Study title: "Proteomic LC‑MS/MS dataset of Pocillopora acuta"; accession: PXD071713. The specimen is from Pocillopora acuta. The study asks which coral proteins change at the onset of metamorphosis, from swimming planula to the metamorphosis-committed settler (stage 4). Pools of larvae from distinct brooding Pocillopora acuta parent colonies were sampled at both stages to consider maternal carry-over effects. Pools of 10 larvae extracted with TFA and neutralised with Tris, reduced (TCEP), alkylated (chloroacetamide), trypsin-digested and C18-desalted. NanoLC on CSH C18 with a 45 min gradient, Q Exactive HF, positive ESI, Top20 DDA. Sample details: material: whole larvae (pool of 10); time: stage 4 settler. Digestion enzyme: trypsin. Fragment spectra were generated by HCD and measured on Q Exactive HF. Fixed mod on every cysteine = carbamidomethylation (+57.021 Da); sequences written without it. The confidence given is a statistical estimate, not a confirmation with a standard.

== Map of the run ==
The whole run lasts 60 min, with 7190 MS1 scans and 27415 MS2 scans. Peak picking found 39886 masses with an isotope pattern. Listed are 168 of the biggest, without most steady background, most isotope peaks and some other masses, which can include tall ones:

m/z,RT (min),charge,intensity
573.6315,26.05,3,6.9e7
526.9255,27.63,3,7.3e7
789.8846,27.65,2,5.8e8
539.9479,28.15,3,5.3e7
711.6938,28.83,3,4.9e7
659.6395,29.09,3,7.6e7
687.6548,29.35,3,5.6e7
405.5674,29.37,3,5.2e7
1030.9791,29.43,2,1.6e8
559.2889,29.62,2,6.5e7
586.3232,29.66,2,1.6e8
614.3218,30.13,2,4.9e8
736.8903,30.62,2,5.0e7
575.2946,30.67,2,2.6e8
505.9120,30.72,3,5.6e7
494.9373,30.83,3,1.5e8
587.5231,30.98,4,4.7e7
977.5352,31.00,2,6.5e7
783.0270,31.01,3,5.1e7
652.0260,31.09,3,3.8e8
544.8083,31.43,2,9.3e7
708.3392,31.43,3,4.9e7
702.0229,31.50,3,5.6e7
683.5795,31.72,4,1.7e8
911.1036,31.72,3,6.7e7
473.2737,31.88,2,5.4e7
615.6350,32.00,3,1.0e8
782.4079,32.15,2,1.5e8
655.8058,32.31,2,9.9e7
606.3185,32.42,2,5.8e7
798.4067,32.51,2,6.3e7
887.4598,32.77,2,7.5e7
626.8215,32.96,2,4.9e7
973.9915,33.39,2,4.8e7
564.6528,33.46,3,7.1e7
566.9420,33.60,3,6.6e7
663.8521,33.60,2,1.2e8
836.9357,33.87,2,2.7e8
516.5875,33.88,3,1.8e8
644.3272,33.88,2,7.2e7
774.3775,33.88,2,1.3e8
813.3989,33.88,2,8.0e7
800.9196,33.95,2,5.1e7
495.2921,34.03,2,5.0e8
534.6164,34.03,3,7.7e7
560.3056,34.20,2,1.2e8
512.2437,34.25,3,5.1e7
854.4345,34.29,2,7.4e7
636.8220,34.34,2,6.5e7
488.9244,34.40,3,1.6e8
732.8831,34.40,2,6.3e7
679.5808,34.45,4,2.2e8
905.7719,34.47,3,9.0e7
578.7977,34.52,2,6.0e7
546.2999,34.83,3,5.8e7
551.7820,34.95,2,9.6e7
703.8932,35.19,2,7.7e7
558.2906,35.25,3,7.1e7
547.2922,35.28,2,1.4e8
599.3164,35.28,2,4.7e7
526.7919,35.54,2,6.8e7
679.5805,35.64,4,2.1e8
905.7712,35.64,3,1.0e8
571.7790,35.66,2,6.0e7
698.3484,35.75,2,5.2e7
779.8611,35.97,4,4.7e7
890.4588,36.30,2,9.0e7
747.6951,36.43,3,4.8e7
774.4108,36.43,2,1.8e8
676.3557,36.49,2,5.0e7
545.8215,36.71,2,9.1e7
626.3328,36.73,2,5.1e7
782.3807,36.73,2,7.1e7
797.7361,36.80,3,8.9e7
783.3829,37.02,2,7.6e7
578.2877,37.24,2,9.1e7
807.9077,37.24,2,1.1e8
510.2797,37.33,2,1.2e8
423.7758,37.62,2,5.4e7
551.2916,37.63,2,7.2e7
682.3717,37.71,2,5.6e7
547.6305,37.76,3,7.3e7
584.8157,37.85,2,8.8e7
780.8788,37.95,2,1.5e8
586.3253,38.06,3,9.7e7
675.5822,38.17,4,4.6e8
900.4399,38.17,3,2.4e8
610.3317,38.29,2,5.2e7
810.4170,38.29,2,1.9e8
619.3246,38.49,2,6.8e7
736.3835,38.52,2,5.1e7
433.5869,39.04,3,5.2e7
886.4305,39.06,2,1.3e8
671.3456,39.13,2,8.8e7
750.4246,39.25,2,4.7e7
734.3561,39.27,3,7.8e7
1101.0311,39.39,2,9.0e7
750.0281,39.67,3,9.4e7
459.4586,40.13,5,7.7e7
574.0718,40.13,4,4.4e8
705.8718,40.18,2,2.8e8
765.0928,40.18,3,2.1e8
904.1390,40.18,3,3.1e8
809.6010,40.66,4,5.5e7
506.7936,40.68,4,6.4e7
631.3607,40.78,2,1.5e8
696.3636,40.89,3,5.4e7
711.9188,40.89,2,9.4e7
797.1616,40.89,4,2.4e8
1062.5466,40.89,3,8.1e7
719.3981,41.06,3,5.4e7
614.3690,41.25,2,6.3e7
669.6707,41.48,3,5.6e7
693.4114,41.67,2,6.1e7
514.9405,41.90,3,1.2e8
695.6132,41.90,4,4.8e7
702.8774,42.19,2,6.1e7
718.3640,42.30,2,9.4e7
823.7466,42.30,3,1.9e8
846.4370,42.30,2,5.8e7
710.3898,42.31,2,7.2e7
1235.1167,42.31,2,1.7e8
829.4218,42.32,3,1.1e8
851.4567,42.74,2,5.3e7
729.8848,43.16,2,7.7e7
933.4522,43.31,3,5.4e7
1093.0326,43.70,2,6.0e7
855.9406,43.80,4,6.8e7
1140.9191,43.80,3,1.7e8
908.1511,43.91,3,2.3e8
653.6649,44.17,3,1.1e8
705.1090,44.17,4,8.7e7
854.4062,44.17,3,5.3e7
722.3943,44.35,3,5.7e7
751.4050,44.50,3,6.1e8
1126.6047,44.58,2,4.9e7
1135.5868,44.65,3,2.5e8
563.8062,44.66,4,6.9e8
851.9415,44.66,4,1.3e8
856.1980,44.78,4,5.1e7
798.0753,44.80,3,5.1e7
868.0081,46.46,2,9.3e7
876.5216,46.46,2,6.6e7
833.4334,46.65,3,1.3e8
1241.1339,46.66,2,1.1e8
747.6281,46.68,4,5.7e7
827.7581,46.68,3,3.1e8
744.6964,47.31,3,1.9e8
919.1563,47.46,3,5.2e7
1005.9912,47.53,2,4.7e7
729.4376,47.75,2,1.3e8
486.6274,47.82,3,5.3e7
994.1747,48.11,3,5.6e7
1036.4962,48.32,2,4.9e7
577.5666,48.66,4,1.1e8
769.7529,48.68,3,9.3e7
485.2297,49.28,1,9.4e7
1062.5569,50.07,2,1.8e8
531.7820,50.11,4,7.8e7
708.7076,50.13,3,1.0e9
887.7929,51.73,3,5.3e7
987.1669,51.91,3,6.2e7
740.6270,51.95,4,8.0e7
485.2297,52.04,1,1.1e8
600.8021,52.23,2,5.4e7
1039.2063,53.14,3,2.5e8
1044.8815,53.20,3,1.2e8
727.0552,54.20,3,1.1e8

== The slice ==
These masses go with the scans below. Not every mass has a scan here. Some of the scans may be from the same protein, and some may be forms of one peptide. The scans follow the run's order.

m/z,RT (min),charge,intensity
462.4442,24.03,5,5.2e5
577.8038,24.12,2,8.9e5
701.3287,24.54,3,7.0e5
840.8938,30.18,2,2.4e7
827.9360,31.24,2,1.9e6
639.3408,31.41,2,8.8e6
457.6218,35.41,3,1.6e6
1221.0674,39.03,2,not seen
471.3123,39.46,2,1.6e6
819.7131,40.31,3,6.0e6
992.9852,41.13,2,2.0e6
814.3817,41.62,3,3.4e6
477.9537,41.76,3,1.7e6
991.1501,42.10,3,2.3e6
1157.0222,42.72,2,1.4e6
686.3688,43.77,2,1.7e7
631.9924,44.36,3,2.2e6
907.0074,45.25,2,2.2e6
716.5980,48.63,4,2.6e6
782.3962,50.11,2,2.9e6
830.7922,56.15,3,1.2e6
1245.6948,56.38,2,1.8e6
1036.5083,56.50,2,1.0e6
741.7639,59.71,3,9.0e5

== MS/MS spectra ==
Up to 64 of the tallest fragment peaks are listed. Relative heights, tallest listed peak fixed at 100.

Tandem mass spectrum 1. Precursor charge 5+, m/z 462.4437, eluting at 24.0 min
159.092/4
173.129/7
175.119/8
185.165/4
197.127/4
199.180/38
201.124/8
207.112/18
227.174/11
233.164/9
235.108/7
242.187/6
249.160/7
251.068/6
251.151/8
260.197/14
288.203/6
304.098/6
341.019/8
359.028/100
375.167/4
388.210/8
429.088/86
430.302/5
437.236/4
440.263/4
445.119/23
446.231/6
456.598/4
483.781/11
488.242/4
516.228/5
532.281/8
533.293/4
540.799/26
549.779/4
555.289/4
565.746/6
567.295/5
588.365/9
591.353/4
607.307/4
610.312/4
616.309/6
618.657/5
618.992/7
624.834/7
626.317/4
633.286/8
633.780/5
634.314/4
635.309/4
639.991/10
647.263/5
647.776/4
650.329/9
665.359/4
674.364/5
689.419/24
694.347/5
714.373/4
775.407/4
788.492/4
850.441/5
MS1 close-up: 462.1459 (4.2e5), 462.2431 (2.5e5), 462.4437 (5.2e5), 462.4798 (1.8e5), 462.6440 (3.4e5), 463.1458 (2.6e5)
Possible peptides: {"LIYAM[Oxidation]NTHVHADHVTGTGILK isolated at M+1": "almost certain, 98%"}
Fragment assignments: y2 = 260.197, y4 = 430.302, y6 = 588.365, y7 = 689.419, y8 = 788.492, y12++ = 624.834, y13++ = 674.364, y16++ = 850.441, y16+++ = 567.295, y17+++ = 616.309, y18+++ = 639.991, y19+++ = 694.347, b2 = 227.174, b11++ = 634.314, y2-H2O = 242.187, y13-H2O++ = 665.359, a2 = 199.180

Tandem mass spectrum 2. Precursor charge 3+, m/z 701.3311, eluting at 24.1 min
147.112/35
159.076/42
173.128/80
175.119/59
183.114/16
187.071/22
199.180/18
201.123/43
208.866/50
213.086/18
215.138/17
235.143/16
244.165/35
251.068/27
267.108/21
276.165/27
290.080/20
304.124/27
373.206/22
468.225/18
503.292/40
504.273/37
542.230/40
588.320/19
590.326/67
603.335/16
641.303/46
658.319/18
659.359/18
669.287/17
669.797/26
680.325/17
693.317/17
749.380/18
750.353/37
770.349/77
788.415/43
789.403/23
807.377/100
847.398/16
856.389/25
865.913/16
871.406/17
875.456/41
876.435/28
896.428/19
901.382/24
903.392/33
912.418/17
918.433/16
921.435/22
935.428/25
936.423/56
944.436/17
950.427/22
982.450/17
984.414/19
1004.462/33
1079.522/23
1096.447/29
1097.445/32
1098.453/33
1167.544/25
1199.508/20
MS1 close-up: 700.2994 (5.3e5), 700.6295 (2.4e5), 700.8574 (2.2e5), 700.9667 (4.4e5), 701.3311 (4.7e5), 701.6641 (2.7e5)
Possible peptides: {"HHITVAEM[Oxidation]YESNAVDLEK": "almost certain, 99%"}
Fragment assignments: y1 = 147.112, y4 = 504.273, y5 = 603.335, y8 = 875.456, y10 = 1167.544, y14++ = 807.377, b5 = 588.320, b6 = 659.359, b7 = 788.415, b8 = 935.428, b8++ = 468.225
Another precursor seems to contribute: HEFQVEMTCEGCSGAVTR (3+, m/z 699.96): y1 = 175.119, b2 = 267.108, y2 = 276.165, y5 = 503.292, y6 = 590.326, b5 = 641.303, y7 = 750.353, b6 = 770.349, b7 = 901.382, y9 = 936.423, y10 = 1096.447

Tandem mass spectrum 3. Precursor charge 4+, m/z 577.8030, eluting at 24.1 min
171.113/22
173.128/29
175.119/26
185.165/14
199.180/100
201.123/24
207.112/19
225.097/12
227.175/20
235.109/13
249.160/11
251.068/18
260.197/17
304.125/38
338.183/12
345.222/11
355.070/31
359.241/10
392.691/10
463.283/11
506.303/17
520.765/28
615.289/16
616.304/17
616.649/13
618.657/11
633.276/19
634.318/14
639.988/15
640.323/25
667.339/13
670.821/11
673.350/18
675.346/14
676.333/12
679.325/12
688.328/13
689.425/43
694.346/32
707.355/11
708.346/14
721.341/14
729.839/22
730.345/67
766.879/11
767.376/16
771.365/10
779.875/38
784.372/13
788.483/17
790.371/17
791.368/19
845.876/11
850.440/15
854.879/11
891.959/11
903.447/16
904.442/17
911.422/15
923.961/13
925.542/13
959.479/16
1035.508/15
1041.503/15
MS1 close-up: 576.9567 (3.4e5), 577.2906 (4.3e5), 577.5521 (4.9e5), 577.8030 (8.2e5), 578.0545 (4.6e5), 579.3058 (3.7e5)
Possible peptides: {"LIYAM[Oxidation]NTHVHADHVTGTGILK isolated at M+1": "highly likely, 85%"}
Fragment assignments: y2 = 260.197, y7 = 689.425, y8 = 788.483, y9 = 925.542, y9++ = 463.283, y16++ = 850.440, y17++ = 923.961, y17+++ = 616.304, y18++ = 959.479, y18+++ = 639.988, y19+++ = 694.346, b2 = 227.175, b11++ = 634.318, y17-CH4SO++ = 891.959, b9-H2O = 1041.503, a2 = 199.180, int(THV) = 338.183, y18+++ isotope = 640.323

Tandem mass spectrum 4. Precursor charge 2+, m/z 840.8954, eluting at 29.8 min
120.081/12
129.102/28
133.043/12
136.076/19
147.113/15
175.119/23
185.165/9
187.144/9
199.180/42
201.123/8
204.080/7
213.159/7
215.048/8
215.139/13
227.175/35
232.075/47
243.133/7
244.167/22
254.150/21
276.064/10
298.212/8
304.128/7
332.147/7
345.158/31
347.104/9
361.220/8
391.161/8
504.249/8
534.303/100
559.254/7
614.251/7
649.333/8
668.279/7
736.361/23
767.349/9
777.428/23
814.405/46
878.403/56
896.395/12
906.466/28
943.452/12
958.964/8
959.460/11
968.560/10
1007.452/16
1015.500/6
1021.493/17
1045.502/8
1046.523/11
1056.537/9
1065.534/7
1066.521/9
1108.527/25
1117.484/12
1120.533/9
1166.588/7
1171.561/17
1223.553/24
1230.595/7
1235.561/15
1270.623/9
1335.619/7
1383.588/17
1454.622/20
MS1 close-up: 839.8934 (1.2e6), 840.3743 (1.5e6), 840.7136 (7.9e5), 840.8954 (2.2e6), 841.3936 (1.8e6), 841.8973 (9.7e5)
Possible peptides: {"LLACDSDGLSDPYVR": "almost certain, 99%"}
Fragment assignments: y1 = 175.119, y4 = 534.303, y5 = 649.333, y6 = 736.361, y8 = 906.466, y9 = 1021.493, y10 = 1108.527, y11 = 1223.553, y12 = 1383.588, y13 = 1454.622, b2 = 227.175, b3 = 298.212, a2 = 199.180, int(ACD) = 347.104, C(cam) immonium = 133.043, Y immonium = 136.076
Another precursor seems to contribute: ACLVDLEPGTM[Oxidation]DSVR (2+, m/z 839.89): b2 = 232.075, b3 = 345.158, y3 = 361.220, b5 = 559.254, y8 = 878.403, y9 = 1007.452, y10 = 1120.533, y11 = 1235.561

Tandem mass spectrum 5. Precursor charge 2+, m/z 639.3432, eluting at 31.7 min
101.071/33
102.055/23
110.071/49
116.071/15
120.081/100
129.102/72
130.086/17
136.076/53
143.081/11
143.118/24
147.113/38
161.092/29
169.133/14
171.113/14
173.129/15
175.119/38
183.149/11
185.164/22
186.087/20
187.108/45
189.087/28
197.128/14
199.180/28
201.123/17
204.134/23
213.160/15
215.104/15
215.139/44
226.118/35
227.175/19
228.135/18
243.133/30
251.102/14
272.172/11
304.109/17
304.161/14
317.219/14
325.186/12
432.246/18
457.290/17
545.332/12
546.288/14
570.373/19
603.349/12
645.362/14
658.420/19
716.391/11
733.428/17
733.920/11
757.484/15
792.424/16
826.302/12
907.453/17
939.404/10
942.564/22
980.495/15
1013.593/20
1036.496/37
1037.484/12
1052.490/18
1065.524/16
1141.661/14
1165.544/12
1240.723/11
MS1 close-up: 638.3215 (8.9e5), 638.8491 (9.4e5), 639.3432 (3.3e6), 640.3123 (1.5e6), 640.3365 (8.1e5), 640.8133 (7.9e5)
Possible peptides: {"TSM[Oxidation]GQVLLDLGK": "almost certain, 99%"}
Fragment assignments: y1 = 147.113, y2 = 204.134, y3 = 317.219, y4 = 432.246, y5 = 545.332, y6 = 658.420, y7 = 757.484, y9 = 942.564, b2 = 189.087, y1-H2O = 129.102, y1-NH3 = 130.086, y2-NH3 = 187.108, a2 = 161.092, Q immonium = 101.071

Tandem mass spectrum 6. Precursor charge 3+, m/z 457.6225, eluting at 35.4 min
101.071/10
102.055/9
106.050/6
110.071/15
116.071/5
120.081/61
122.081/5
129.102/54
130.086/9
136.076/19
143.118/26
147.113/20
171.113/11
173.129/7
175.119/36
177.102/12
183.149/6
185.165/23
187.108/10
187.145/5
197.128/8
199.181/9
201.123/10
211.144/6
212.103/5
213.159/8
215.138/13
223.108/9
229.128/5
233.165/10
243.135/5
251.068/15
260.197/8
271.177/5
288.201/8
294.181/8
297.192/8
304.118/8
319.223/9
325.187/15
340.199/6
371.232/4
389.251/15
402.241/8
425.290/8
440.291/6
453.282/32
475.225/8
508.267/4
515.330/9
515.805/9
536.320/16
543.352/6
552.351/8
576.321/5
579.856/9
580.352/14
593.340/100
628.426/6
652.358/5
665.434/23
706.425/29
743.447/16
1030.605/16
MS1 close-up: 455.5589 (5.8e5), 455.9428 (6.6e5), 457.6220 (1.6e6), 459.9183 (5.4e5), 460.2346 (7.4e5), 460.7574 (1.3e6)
Possible peptides: {"IVKPGGIIGFTLR": "almost certain, 99%"}
Fragment assignments: y1 = 175.119, y2 = 288.201, y3 = 389.251, y4 = 536.320, y5 = 593.340, y6 = 706.425, y10 = 1030.605, y10++ = 515.805, y11++ = 579.856, b2 = 213.159, b6 = 552.351, b7 = 665.434, y2-NH3 = 271.177, b4-NH3++ = 211.144, a2 = 185.165, int(GI-CO) = 143.118, int(GI) = 171.113, int(TL-CO) = 187.145, int(TL-H2O) = 197.128, int(PGG) = 212.103, int(TL) = 215.138, int(PGGI) = 325.187, int(KPGG) = 340.199, F immonium = 120.081

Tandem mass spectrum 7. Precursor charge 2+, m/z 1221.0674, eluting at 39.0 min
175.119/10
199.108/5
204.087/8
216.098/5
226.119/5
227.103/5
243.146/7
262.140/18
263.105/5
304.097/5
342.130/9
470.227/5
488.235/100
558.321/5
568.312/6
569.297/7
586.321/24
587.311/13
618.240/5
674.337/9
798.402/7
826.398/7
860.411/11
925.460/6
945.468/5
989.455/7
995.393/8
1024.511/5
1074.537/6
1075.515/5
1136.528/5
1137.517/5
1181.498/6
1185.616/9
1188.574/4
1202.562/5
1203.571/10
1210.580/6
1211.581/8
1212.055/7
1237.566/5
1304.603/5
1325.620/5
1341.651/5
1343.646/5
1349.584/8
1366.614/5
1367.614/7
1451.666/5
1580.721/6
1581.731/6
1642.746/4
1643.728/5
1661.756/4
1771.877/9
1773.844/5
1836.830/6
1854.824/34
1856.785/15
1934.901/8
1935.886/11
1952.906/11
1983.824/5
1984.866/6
Possible peptides: {"KNTLEPDFEETFEWSVPEDK isolated at M+1": "almost certain, 99%"}
Fragment assignments: y2 = 262.140, y4 = 488.235, y5 = 587.311, y6 = 674.337, y7 = 860.411, y8 = 989.455, y9 = 1136.528, y10 = 1237.566, y11 = 1366.614, y13 = 1642.746, y15 = 1854.824, y16 = 1983.824, b2 = 243.146, b5 = 586.321, b7 = 798.402, b8 = 945.468, b10 = 1203.571, b11 = 1304.603, b12 = 1451.666, b13 = 1580.721, b16 = 1952.906, y4-H2O = 470.227, y11-NH3 = 1349.584, b2-NH3 = 226.119, b5-H2O = 568.312, b5-NH3 = 569.297, b15-NH3 = 1836.830, b16-H2O = 1934.901, b16-NH3 = 1935.886, precursor-H2O++ = 1211.581, precursor-NH3++ = 1212.055, int(EP-CO) = 199.108, int(NT) = 216.098, int(EP) = 227.103, int(DF) = 263.105, int(EPD) = 342.130, int(PDFEE) = 618.240, y11 isotope = 1367.614, b13 isotope = 1581.731

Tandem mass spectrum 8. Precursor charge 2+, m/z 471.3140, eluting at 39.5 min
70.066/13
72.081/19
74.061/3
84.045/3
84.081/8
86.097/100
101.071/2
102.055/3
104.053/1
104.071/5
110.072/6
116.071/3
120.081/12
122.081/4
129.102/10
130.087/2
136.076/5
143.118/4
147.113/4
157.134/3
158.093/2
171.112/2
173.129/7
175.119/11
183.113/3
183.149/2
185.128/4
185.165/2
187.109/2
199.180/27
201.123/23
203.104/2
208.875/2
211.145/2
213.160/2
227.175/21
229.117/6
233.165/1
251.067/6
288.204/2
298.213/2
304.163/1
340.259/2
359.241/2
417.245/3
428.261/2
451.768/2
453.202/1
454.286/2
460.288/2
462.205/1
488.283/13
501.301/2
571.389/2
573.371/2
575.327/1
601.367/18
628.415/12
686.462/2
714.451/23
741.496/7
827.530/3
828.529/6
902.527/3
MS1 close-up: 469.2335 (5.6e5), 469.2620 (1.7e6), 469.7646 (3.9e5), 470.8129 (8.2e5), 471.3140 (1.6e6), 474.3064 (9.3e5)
Possible peptides: {"LSLGVLAIR": "highly likely, 90%"}
Fragment assignments: y1 = 175.119, y2 = 288.204, y3 = 359.241, y5 = 571.389, y6 = 628.415, y7 = 741.496, y8 = 828.529, b2 = 201.123, y1-NH3 = 158.093, b2-H2O = 183.113, a2 = 173.129, int(LG-CO) = 143.118, int(LA-CO) = 157.134, int(LG) = 171.112, int(LA) = 185.128, int(VL-CO) = 185.165, int(VL) = 213.160, int(LAI) = 298.213, V immonium = 72.081, L/I immonium = 86.097
Another precursor seems to contribute: LLILALER (2+, m/z 470.81): b2 = 227.175, y2 = 304.163, b3 = 340.259, y3 = 417.245, y4 = 488.283, y5 = 601.367, y6 = 714.451, y7 = 827.530

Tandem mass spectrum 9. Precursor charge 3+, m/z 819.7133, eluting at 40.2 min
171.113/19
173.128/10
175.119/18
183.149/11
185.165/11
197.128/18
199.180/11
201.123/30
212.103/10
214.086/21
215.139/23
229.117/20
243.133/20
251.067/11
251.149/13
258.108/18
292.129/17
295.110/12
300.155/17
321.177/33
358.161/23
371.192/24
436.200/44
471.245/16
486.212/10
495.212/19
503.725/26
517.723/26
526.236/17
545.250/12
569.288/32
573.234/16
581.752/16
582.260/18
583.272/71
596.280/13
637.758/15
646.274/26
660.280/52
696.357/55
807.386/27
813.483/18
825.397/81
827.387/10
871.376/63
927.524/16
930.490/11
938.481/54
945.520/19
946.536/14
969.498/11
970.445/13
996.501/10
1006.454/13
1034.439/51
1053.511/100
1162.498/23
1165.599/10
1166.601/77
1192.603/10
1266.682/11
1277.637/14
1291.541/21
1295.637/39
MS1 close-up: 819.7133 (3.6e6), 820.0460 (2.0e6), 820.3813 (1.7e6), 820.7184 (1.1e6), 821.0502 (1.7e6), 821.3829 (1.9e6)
Possible peptides: {"FM[Oxidation]IHDPNYQELDIEIFDSSK": "almost certain, 99%"}
Fragment assignments: y3 = 321.177, y4 = 436.200, y5 = 583.272, y6 = 696.357, y7 = 825.397, y8 = 938.481, y9 = 1053.511, y10 = 1166.601, y11 = 1295.637, b2 = 295.110, b4 = 545.250, b5 = 660.280, b7 = 871.376, b8 = 1034.439, b8++ = 517.723, b9 = 1162.498, b9++ = 581.752, b10 = 1291.541, b10++ = 646.274, y7-H2O = 807.386, b5-CH4SO = 596.280, b8-CH4SO = 970.445, b9-NH3++ = 573.234, b10-NH3++ = 637.758, int(LD-CO) = 201.123, int(PN) = 212.103, int(EL-CO) = 215.139, int(LD) = 229.117, int(EL) = 243.133, int(IH) = 251.149, int(QE) = 258.108, int(YQ) = 292.129, int(ELD) = 358.161, int(QEL) = 371.192, int(ELDI) = 471.245

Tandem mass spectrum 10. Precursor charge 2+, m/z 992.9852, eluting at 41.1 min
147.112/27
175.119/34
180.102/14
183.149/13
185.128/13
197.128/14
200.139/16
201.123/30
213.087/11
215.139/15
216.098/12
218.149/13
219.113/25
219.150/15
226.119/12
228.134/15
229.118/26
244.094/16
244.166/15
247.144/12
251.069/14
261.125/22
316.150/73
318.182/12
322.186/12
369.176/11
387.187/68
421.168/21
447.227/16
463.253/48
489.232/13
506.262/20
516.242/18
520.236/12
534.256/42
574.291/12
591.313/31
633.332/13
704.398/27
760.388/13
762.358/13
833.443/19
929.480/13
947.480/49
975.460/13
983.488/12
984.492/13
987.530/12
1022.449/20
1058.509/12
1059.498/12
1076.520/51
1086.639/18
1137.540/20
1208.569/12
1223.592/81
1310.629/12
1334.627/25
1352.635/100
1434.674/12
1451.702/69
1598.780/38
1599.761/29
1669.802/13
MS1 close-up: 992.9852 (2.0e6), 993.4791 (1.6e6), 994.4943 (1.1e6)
Possible peptides: {"SDIAFVEFENELQSGTAK": "highly likely, 90%"}
Fragment assignments: y1 = 147.112, y2 = 218.149, y5 = 463.253, y6 = 591.313, y7 = 704.398, y8 = 833.443, y9 = 947.480, y10 = 1076.520, y11 = 1223.592, y12 = 1352.635, y13 = 1451.702, y14 = 1598.780, y15 = 1669.802, b3 = 316.150, b4 = 387.187, b5 = 534.256, b6 = 633.332, b7 = 762.358, y2-H2O = 200.139, y2-NH3 = 201.123, y6-NH3 = 574.291, y9-H2O = 929.480, y10-H2O = 1058.509, y10-NH3 = 1059.498, y12-H2O = 1334.627, y13-NH3 = 1434.674, b4-H2O = 369.176, b5-H2O = 516.242, a5 = 506.262, int(IA) = 185.128, int(QS) = 216.098, int(AF) = 219.113, int(FV-CO) = 219.150, int(DI) = 229.118, int(EN) = 244.094, int(FV) = 247.144, int(AFV) = 318.182, int(DIAF) = 447.227

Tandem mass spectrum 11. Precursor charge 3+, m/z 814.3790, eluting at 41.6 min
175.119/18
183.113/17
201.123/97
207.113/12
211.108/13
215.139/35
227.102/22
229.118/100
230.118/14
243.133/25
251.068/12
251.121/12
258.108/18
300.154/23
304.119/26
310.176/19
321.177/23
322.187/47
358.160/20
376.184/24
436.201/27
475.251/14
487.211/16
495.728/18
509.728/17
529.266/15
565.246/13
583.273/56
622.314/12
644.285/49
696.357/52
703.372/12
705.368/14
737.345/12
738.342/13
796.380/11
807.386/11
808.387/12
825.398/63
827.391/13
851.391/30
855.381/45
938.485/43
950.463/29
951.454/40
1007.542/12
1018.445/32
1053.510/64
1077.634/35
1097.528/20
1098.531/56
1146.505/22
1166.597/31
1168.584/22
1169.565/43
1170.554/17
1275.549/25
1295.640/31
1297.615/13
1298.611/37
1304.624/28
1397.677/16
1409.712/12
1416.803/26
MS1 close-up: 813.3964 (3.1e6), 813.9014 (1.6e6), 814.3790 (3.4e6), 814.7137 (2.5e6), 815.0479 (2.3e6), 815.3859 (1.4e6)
Relative to scan 9, this peptide measures about 16.00 Da lighter. Recurring here: that scan's y4, y5, y6, y7, y8, y9, y10 and y11. Shifted by that mass, divided by the ion's charge: that scan's b5 to 644.285, b7 to 855.381, b8 to 1018.445, b8++ to 509.728, b9 to 1146.505.
Possible peptides: {"FMIHDPNYQELDIEIFDSSK": "almost certain, 99%"}
Fragment assignments: y3 = 321.177, y4 = 436.201, y5 = 583.273, y6 = 696.357, y7 = 825.398, y8 = 938.485, y9 = 1053.510, y10 = 1166.597, y11 = 1295.640, b4 = 529.266, b5 = 644.285, b7 = 855.381, b8 = 1018.445, b8++ = 509.728, b9 = 1146.505, b10 = 1275.549, y7-H2O = 807.386, b9-NH3++ = 565.246, a2 = 251.121, a7 = 827.391, precursor-H2O+++ = 808.387, int(ELD) = 358.160, int(IFD) = 376.184

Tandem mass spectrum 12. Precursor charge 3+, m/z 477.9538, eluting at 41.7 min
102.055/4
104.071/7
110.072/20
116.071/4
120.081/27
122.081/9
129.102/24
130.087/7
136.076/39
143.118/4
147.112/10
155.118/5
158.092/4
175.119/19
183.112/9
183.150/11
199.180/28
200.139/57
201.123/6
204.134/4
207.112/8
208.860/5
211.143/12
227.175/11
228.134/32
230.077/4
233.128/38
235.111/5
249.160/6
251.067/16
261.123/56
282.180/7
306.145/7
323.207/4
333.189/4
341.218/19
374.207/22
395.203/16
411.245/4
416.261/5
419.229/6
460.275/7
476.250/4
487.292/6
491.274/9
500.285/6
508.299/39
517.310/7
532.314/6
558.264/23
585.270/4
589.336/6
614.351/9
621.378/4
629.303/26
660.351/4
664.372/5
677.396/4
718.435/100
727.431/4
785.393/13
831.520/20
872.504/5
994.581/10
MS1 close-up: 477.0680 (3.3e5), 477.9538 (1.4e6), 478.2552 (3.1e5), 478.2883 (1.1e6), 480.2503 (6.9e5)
Possible peptides: {"NLLPYLPIPHVR": "almost certain, 99%"}
Fragment assignments: y1 = 175.119, y3 = 411.245, y4 = 508.299, y5 = 621.378, y6 = 718.435, y7 = 831.520, y7++ = 416.261, y8 = 994.581, b2 = 228.134, b3 = 341.218, y1-NH3 = 158.092, y4-NH3 = 491.274, b3-H2O = 323.207, a2 = 200.139, int(LP-CO) = 183.150, int(LL-CO) = 199.180, int(LP) = 211.143, int(LL) = 227.175, int(PY-CO) = 233.128, int(PY) = 261.123, int(LPY) = 374.207, int(LLPY) = 487.292, H immonium = 110.072, Y immonium = 136.076

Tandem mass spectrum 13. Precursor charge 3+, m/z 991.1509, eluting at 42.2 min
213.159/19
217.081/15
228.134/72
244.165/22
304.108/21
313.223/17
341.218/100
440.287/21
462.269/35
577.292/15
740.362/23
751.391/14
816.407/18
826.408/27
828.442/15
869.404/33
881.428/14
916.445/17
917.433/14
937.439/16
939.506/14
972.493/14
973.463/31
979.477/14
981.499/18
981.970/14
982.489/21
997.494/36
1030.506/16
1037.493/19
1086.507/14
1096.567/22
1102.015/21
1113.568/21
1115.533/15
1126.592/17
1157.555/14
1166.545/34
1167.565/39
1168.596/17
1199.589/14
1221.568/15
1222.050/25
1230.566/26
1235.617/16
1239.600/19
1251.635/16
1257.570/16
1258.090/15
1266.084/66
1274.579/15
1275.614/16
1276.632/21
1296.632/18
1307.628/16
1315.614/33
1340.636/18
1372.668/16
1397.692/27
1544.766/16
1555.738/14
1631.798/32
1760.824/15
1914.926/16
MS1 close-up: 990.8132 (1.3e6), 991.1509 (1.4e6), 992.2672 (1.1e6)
Possible peptides: {"NLLVAQEEQNAESFTEAVKEYDSISR isolated at M+1": "almost certain, 99%"}
Fragment assignments: y4 = 462.269, y5 = 577.292, y6 = 740.362, y7 = 869.404, y8 = 997.494, y9 = 1096.567, y11 = 1296.632, y12 = 1397.692, y13 = 1544.766, y14 = 1631.798, y14++ = 816.407, y15 = 1760.824, y16++ = 916.445, y17++ = 973.463, y18++ = 1037.493, y19++ = 1102.015, y20++ = 1166.545, y21++ = 1230.566, y22++ = 1266.084, y23++ = 1315.614, b2 = 228.134, b3 = 341.218, b4 = 440.287, y8-H2O = 979.477, y21-H2O++ = 1221.568, y21-NH3++ = 1222.050, y22-NH3++ = 1257.570, b7-NH3 = 751.391, b14-H2O = 1555.738, a3 = 313.223, int(LV) = 213.159, int(ES) = 217.081

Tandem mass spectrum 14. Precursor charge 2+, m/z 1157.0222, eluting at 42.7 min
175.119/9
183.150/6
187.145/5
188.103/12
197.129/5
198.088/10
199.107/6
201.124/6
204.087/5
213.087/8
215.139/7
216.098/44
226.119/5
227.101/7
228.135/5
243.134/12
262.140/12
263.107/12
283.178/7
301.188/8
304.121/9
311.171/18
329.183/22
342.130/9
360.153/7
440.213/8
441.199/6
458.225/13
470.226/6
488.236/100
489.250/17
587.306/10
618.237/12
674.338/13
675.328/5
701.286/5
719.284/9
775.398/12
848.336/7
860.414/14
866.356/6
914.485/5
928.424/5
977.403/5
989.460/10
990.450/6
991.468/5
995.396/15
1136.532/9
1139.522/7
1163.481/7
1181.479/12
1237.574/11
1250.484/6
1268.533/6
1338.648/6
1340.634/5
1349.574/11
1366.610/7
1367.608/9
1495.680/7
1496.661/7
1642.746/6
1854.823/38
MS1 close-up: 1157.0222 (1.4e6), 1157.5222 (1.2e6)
Possible peptides: {"NTLEPDFEETFEWSVPEDK isolated at M+1": "almost certain, 99%"}
Fragment assignments: y2 = 262.140, y4 = 488.236, y5 = 587.306, y6 = 674.338, y7 = 860.414, y8 = 989.460, y9 = 1136.532, y10 = 1237.574, y11 = 1366.610, y12 = 1495.680, y13 = 1642.746, y15 = 1854.823, b2 = 216.098, b3 = 329.183, b4 = 458.225, y4-H2O = 470.226, y11-NH3 = 1349.574, b2-H2O = 198.088, b3-H2O = 311.171, b4-H2O = 440.213, b4-NH3 = 441.199, a2 = 188.103, a3 = 301.188, int(TL-CO) = 187.145, int(VP) = 197.129, int(EP-CO) = 199.107, int(PD) = 213.087, int(TL) = 215.139, int(EP) = 227.101, int(LE) = 243.134, int(EPD) = 342.130, y11 isotope = 1367.608

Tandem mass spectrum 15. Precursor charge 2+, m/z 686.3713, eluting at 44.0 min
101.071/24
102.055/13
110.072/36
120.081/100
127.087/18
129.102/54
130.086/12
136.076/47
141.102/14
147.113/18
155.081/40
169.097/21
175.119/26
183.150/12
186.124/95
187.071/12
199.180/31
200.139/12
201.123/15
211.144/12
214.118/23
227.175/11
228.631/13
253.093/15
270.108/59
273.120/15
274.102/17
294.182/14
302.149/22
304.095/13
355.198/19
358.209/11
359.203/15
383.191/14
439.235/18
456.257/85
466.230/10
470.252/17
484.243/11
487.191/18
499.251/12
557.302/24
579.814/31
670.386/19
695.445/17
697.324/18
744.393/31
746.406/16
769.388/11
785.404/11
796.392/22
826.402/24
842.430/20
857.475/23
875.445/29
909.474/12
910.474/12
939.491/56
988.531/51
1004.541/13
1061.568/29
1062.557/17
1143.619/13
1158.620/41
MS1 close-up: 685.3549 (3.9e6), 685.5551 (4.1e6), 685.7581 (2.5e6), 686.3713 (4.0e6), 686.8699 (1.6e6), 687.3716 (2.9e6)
Possible peptides: {"NVPGFLSSIYFK": "almost certain, 99%"}
Fragment assignments: y1 = 147.113, y2 = 294.182, y6 = 744.393, y7 = 857.475, y8 = 1004.541, y9 = 1061.568, y10 = 1158.620, y10++ = 579.814, b2 = 214.118, y1-H2O = 129.102, y1-NH3 = 130.086, y3-H2O = 439.235, a2 = 186.124, int(PGF) = 302.149, F immonium = 120.081, Y immonium = 136.076

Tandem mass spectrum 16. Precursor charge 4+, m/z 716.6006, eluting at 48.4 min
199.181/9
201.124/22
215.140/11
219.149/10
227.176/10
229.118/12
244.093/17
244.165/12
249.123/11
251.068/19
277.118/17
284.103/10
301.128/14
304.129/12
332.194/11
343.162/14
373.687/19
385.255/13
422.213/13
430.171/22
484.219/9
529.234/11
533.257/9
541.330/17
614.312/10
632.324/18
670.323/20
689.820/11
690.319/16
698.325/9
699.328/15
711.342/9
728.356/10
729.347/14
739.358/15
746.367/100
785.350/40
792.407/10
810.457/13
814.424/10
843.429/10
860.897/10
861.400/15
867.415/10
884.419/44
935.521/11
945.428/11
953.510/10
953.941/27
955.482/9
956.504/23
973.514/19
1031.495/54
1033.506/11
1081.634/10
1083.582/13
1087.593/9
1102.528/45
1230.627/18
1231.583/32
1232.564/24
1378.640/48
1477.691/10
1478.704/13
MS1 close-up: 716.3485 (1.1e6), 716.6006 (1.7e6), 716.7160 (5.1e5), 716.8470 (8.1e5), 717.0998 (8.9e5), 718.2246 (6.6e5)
Possible peptides: {"TKDSTVNPIWNEVFEAFVDNSHGQK isolated at M+1": "almost certain, 99%"}
Fragment assignments: y3 = 332.194, y6 = 670.323, y7 = 785.350, y8 = 884.419, y9 = 1031.495, y10 = 1102.528, y11 = 1231.583, y12 = 1378.640, y12++ = 689.820, y13 = 1477.691, y13++ = 739.358, y15++ = 860.897, y16++ = 953.941, b5 = 533.257, b6 = 632.324, b7 = 746.367, b7++ = 373.687, b8 = 843.429, b8++ = 422.213, b9 = 956.504, y16-NH3++ = 945.428, b6-H2O = 614.312, b7-H2O = 728.356, b7-NH3 = 729.347, int(TV) = 201.124, int(EV) = 229.118, int(NE) = 244.093, int(FE-CO) = 249.123, int(FE) = 277.118, int(WN) = 301.128, int(NEV) = 343.162, int(WNE) = 430.171, y12++ isotope = 690.319, y15++ isotope = 861.400, y13 isotope = 1478.704

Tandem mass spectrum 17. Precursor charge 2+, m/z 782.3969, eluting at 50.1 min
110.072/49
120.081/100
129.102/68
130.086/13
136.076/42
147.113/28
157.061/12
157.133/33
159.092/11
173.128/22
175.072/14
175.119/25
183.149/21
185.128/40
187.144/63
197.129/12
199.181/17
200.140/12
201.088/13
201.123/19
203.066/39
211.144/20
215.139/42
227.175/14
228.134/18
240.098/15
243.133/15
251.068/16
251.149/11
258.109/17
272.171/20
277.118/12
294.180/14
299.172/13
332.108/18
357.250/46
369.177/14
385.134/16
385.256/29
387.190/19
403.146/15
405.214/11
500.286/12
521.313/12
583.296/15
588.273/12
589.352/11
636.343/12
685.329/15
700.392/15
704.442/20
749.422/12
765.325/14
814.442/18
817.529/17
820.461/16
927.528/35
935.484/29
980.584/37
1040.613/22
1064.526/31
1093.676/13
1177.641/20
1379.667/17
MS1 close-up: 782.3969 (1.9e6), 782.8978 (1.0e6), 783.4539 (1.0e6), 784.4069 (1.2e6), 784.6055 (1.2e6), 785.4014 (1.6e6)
Possible peptides: {"LASDLEDALDNIFK": "almost certain, 99%"}
Fragment assignments: y1 = 147.113, y2 = 294.180, y4 = 521.313, y5 = 636.343, y6 = 749.422, y7 = 820.461, y8 = 935.484, y9 = 1064.526, y12 = 1379.667, b2 = 185.128, b4 = 387.190, y1-H2O = 129.102, y1-NH3 = 130.086, b4-H2O = 369.177, a2 = 157.133, F immonium = 120.081

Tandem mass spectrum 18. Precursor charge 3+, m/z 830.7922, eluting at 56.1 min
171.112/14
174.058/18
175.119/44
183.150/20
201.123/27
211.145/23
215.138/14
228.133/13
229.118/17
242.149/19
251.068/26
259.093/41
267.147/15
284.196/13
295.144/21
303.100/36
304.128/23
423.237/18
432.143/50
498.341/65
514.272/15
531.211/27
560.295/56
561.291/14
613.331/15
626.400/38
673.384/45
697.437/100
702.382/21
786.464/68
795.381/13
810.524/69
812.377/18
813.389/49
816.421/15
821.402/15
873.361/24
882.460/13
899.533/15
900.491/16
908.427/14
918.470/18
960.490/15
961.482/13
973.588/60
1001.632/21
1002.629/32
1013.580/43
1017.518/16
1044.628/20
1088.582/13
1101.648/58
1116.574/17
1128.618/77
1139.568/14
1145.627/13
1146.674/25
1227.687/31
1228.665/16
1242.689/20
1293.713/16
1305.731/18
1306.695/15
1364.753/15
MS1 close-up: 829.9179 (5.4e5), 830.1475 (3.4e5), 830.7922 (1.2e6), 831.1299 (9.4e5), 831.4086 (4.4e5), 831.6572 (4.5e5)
Possible peptides: {"IGIAFEAPTIATGFGAYLAQPILR": "highly likely, 90%"}
Fragment assignments: y1 = 175.119, y4 = 498.341, y5 = 626.400, y6 = 697.437, y7 = 810.524, y8 = 973.588, y9 = 1044.628, y10 = 1101.648, y12 = 1305.731, b2 = 171.112, b3 = 284.196, b7 = 702.382, b9 = 900.491, b10 = 1013.580, b13 = 1242.689, b6-H2O = 613.331, b9-H2O = 882.460, int(GIA) = 242.149

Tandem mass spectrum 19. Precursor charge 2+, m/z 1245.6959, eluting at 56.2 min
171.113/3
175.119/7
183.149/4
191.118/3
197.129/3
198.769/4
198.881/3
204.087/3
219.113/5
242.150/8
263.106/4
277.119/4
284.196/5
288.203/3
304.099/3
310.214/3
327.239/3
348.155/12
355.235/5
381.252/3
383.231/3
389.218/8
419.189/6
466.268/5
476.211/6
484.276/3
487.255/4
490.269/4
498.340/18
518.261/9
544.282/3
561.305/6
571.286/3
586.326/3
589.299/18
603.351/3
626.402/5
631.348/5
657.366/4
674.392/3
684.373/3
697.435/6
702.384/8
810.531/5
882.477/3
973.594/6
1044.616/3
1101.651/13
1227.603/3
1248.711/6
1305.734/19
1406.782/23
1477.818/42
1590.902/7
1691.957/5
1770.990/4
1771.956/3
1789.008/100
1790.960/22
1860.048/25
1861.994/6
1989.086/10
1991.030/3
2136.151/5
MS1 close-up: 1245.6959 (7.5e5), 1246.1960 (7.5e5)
Same neutral mass as scan 18, at another charge and at about the same time. Recurring here: that scan's y4, y5, y6, y7, y8, y9, y10 and y12.
Possible peptides: {"IGIAFEAPTIATGFGAYLAQPILR": "almost certain, 99%"}
Fragment assignments: y1 = 175.119, y2 = 288.203, y4 = 498.340, y5 = 626.402, y6 = 697.435, y7 = 810.531, y8 = 973.594, y9 = 1044.616, y10 = 1101.651, y11 = 1248.711, y12 = 1305.734, y13 = 1406.782, y14 = 1477.818, y15 = 1590.902, y16 = 1691.957, y17 = 1789.008, y18 = 1860.048, y19 = 1989.086, y20 = 2136.151, b2 = 171.113, b3 = 284.196, b4 = 355.235, b6 = 631.348, b7 = 702.384, y17-H2O = 1770.990, b7-H2O = 684.373, b9-H2O = 882.477, a4 = 327.239, a6 = 603.351, a7 = 674.392, int(AF-CO) = 191.118, int(AF) = 219.113, int(GIA) = 242.150, int(FE) = 277.119, int(AFE) = 348.155, int(APTI) = 383.231, int(GIAF) = 389.218, int(PTIAT) = 484.276

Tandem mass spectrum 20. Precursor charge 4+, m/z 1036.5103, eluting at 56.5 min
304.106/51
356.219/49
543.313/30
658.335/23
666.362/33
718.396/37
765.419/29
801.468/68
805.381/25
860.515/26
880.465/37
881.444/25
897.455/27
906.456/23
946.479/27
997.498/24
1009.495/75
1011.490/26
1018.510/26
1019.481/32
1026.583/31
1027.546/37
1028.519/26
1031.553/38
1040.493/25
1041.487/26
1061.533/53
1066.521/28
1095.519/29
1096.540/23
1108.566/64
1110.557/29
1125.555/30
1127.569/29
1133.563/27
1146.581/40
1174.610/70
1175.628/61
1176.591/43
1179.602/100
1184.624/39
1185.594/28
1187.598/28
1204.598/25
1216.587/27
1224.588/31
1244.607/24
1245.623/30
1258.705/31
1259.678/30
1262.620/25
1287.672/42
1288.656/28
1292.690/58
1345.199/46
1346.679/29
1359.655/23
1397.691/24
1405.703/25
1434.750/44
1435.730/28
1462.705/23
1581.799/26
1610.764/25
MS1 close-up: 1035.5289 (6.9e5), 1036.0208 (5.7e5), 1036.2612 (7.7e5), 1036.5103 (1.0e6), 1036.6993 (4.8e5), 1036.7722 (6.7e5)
Possible peptides: no confident match

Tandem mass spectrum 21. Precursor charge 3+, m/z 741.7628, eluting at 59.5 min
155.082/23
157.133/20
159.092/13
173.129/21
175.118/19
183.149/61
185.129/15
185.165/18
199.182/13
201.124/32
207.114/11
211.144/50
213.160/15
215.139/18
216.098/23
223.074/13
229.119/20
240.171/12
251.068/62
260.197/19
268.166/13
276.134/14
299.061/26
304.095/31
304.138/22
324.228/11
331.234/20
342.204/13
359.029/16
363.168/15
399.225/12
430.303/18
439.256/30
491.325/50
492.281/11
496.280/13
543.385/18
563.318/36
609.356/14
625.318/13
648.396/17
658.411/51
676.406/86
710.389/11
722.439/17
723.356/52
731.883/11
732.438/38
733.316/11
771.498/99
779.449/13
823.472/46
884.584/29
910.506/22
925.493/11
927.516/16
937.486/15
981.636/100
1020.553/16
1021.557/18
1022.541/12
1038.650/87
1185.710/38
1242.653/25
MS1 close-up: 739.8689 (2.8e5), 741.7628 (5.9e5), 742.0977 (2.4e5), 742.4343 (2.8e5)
Possible peptides: {"KSLYAIFSQFGPILDIVALK": "almost certain, 99%"}
Fragment assignments: y2 = 260.197, y3 = 331.234, y4 = 430.303, y5 = 543.385, y6 = 658.411, y7 = 771.498, y8 = 884.584, y9 = 981.636, y9++ = 491.325, y10 = 1038.650, y11 = 1185.710, b4 = 492.281, b5 = 563.318, b6 = 676.406, b7 = 823.472, b8 = 910.506, b11 = 1242.653, y12-H2O++ = 648.396, b9-H2O = 1020.553, int(GP) = 155.082, int(AI-CO) = 157.133, int(SL-CO) = 173.129, int(PI-CO) = 183.149, int(AI) = 185.129, int(IV-CO) = 185.165, int(SL) = 201.124, int(PI) = 211.144, int(IV) = 213.160, int(SQ) = 216.098, int(LD) = 229.119, int(GPI) = 268.166, int(QF) = 276.134, int(PIL) = 324.228, int(ILD) = 342.204, int(FSQ) = 363.168, int(DIVA) = 399.225, int(PILD) = 439.256, b9-H2O isotope = 1021.557

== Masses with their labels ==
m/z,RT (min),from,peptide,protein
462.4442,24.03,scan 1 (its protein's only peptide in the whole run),LIYAM[Oxidation]NTHVHADHVTGTGILK isolated at M+1,"Persulfide dioxygenase ETHE1, mitochondrial (A0AAU9VJR6) (rests on one peptide)"
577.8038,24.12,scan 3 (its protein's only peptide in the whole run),LIYAM[Oxidation]NTHVHADHVTGTGILK isolated at M+1,"Persulfide dioxygenase ETHE1, mitochondrial (A0AAU9VJR6) (rests on one peptide)"
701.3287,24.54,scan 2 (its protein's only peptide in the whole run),HHITVAEM[Oxidation]YESNAVDLEK,Uncharacterized protein (A0A3M6TWA6) (rests on one peptide)
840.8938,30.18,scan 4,LLACDSDGLSDPYVR,Uncharacterized protein (A0AAU9WVK3)
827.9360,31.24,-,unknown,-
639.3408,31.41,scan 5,TSM[Oxidation]GQVLLDLGK,Uncharacterized protein (A0AAU9WVK3)
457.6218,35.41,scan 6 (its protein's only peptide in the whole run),IVKPGGIIGFTLR,Methyltransferase type 11 domain-containing protein (A0A3M6TCW3) (rests on one peptide)
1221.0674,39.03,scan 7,KNTLEPDFEETFEWSVPEDK isolated at M+1,Uncharacterized protein (A0AAU9WVK3)
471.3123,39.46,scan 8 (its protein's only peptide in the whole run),LSLGVLAIR,Cilia- and flagella-associated protein 52 (A0A3M6TAQ3) (rests on one peptide)
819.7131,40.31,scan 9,FM[Oxidation]IHDPNYQELDIEIFDSSK,Uncharacterized protein (A0AAU9WVK3)
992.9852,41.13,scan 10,SDIAFVEFENELQSGTAK,RRM domain-containing protein (A0A3M6UEZ3)
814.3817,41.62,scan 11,FMIHDPNYQELDIEIFDSSK,Uncharacterized protein (A0AAU9WVK3)
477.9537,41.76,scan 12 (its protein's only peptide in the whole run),NLLPYLPIPHVR,Man1/Src1-like C-terminal domain-containing protein (A0AAU9W8H7) (rests on one peptide)
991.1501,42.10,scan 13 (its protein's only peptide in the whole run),NLLVAQEEQNAESFTEAVKEYDSISR isolated at M+1,Uncharacterized protein (A0A3M6TWA6) (rests on one peptide)
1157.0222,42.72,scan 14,NTLEPDFEETFEWSVPEDK isolated at M+1,Uncharacterized protein (A0AAU9WVK3)
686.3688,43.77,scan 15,NVPGFLSSIYFK,Uncharacterized protein (A0AAU9WVK3)
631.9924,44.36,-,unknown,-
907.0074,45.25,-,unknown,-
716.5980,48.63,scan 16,TKDSTVNPIWNEVFEAFVDNSHGQK isolated at M+1,Uncharacterized protein (A0AAU9WVK3)
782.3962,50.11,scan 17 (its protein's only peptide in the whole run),LASDLEDALDNIFK,SEA domain-containing protein (A0AAU9WRV7) (rests on one peptide)
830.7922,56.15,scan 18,IGIAFEAPTIATGFGAYLAQPILR,Proteasome subunit beta type-4 (A0AAU9XDV1)
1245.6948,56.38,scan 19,IGIAFEAPTIATGFGAYLAQPILR,Proteasome subunit beta type-4 (A0AAU9XDV1)
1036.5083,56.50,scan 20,unknown,-
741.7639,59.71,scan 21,KSLYAIFSQFGPILDIVALK,RRM domain-containing protein (A0A3M6UEZ3)

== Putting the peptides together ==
- Scans 2 and 13: 2 peptides of Uncharacterized protein (pdam_00013107, A0A3M6TWA6, Pocillopora damicornis). These scans cover residues 120-137 and 243-268 of its 291 residues.
- Scans 4, 5, 7, 9, 11, 14, 15 and 16: 7 peptides of Uncharacterized protein (PMEA_00012855, A0AAU9WVK3, Pocillopora meandrina). These scans cover residues 160-171, 357-381, 514-533, 657-671, 690-709 and 731-742 of its 764 residues.
- Scans 10 and 21: 2 peptides of RRM domain-containing protein (pdam_00007958, A0A3M6UEZ3, Pocillopora damicornis). These scans cover residues 25-44 and 196-213 of its 234 residues.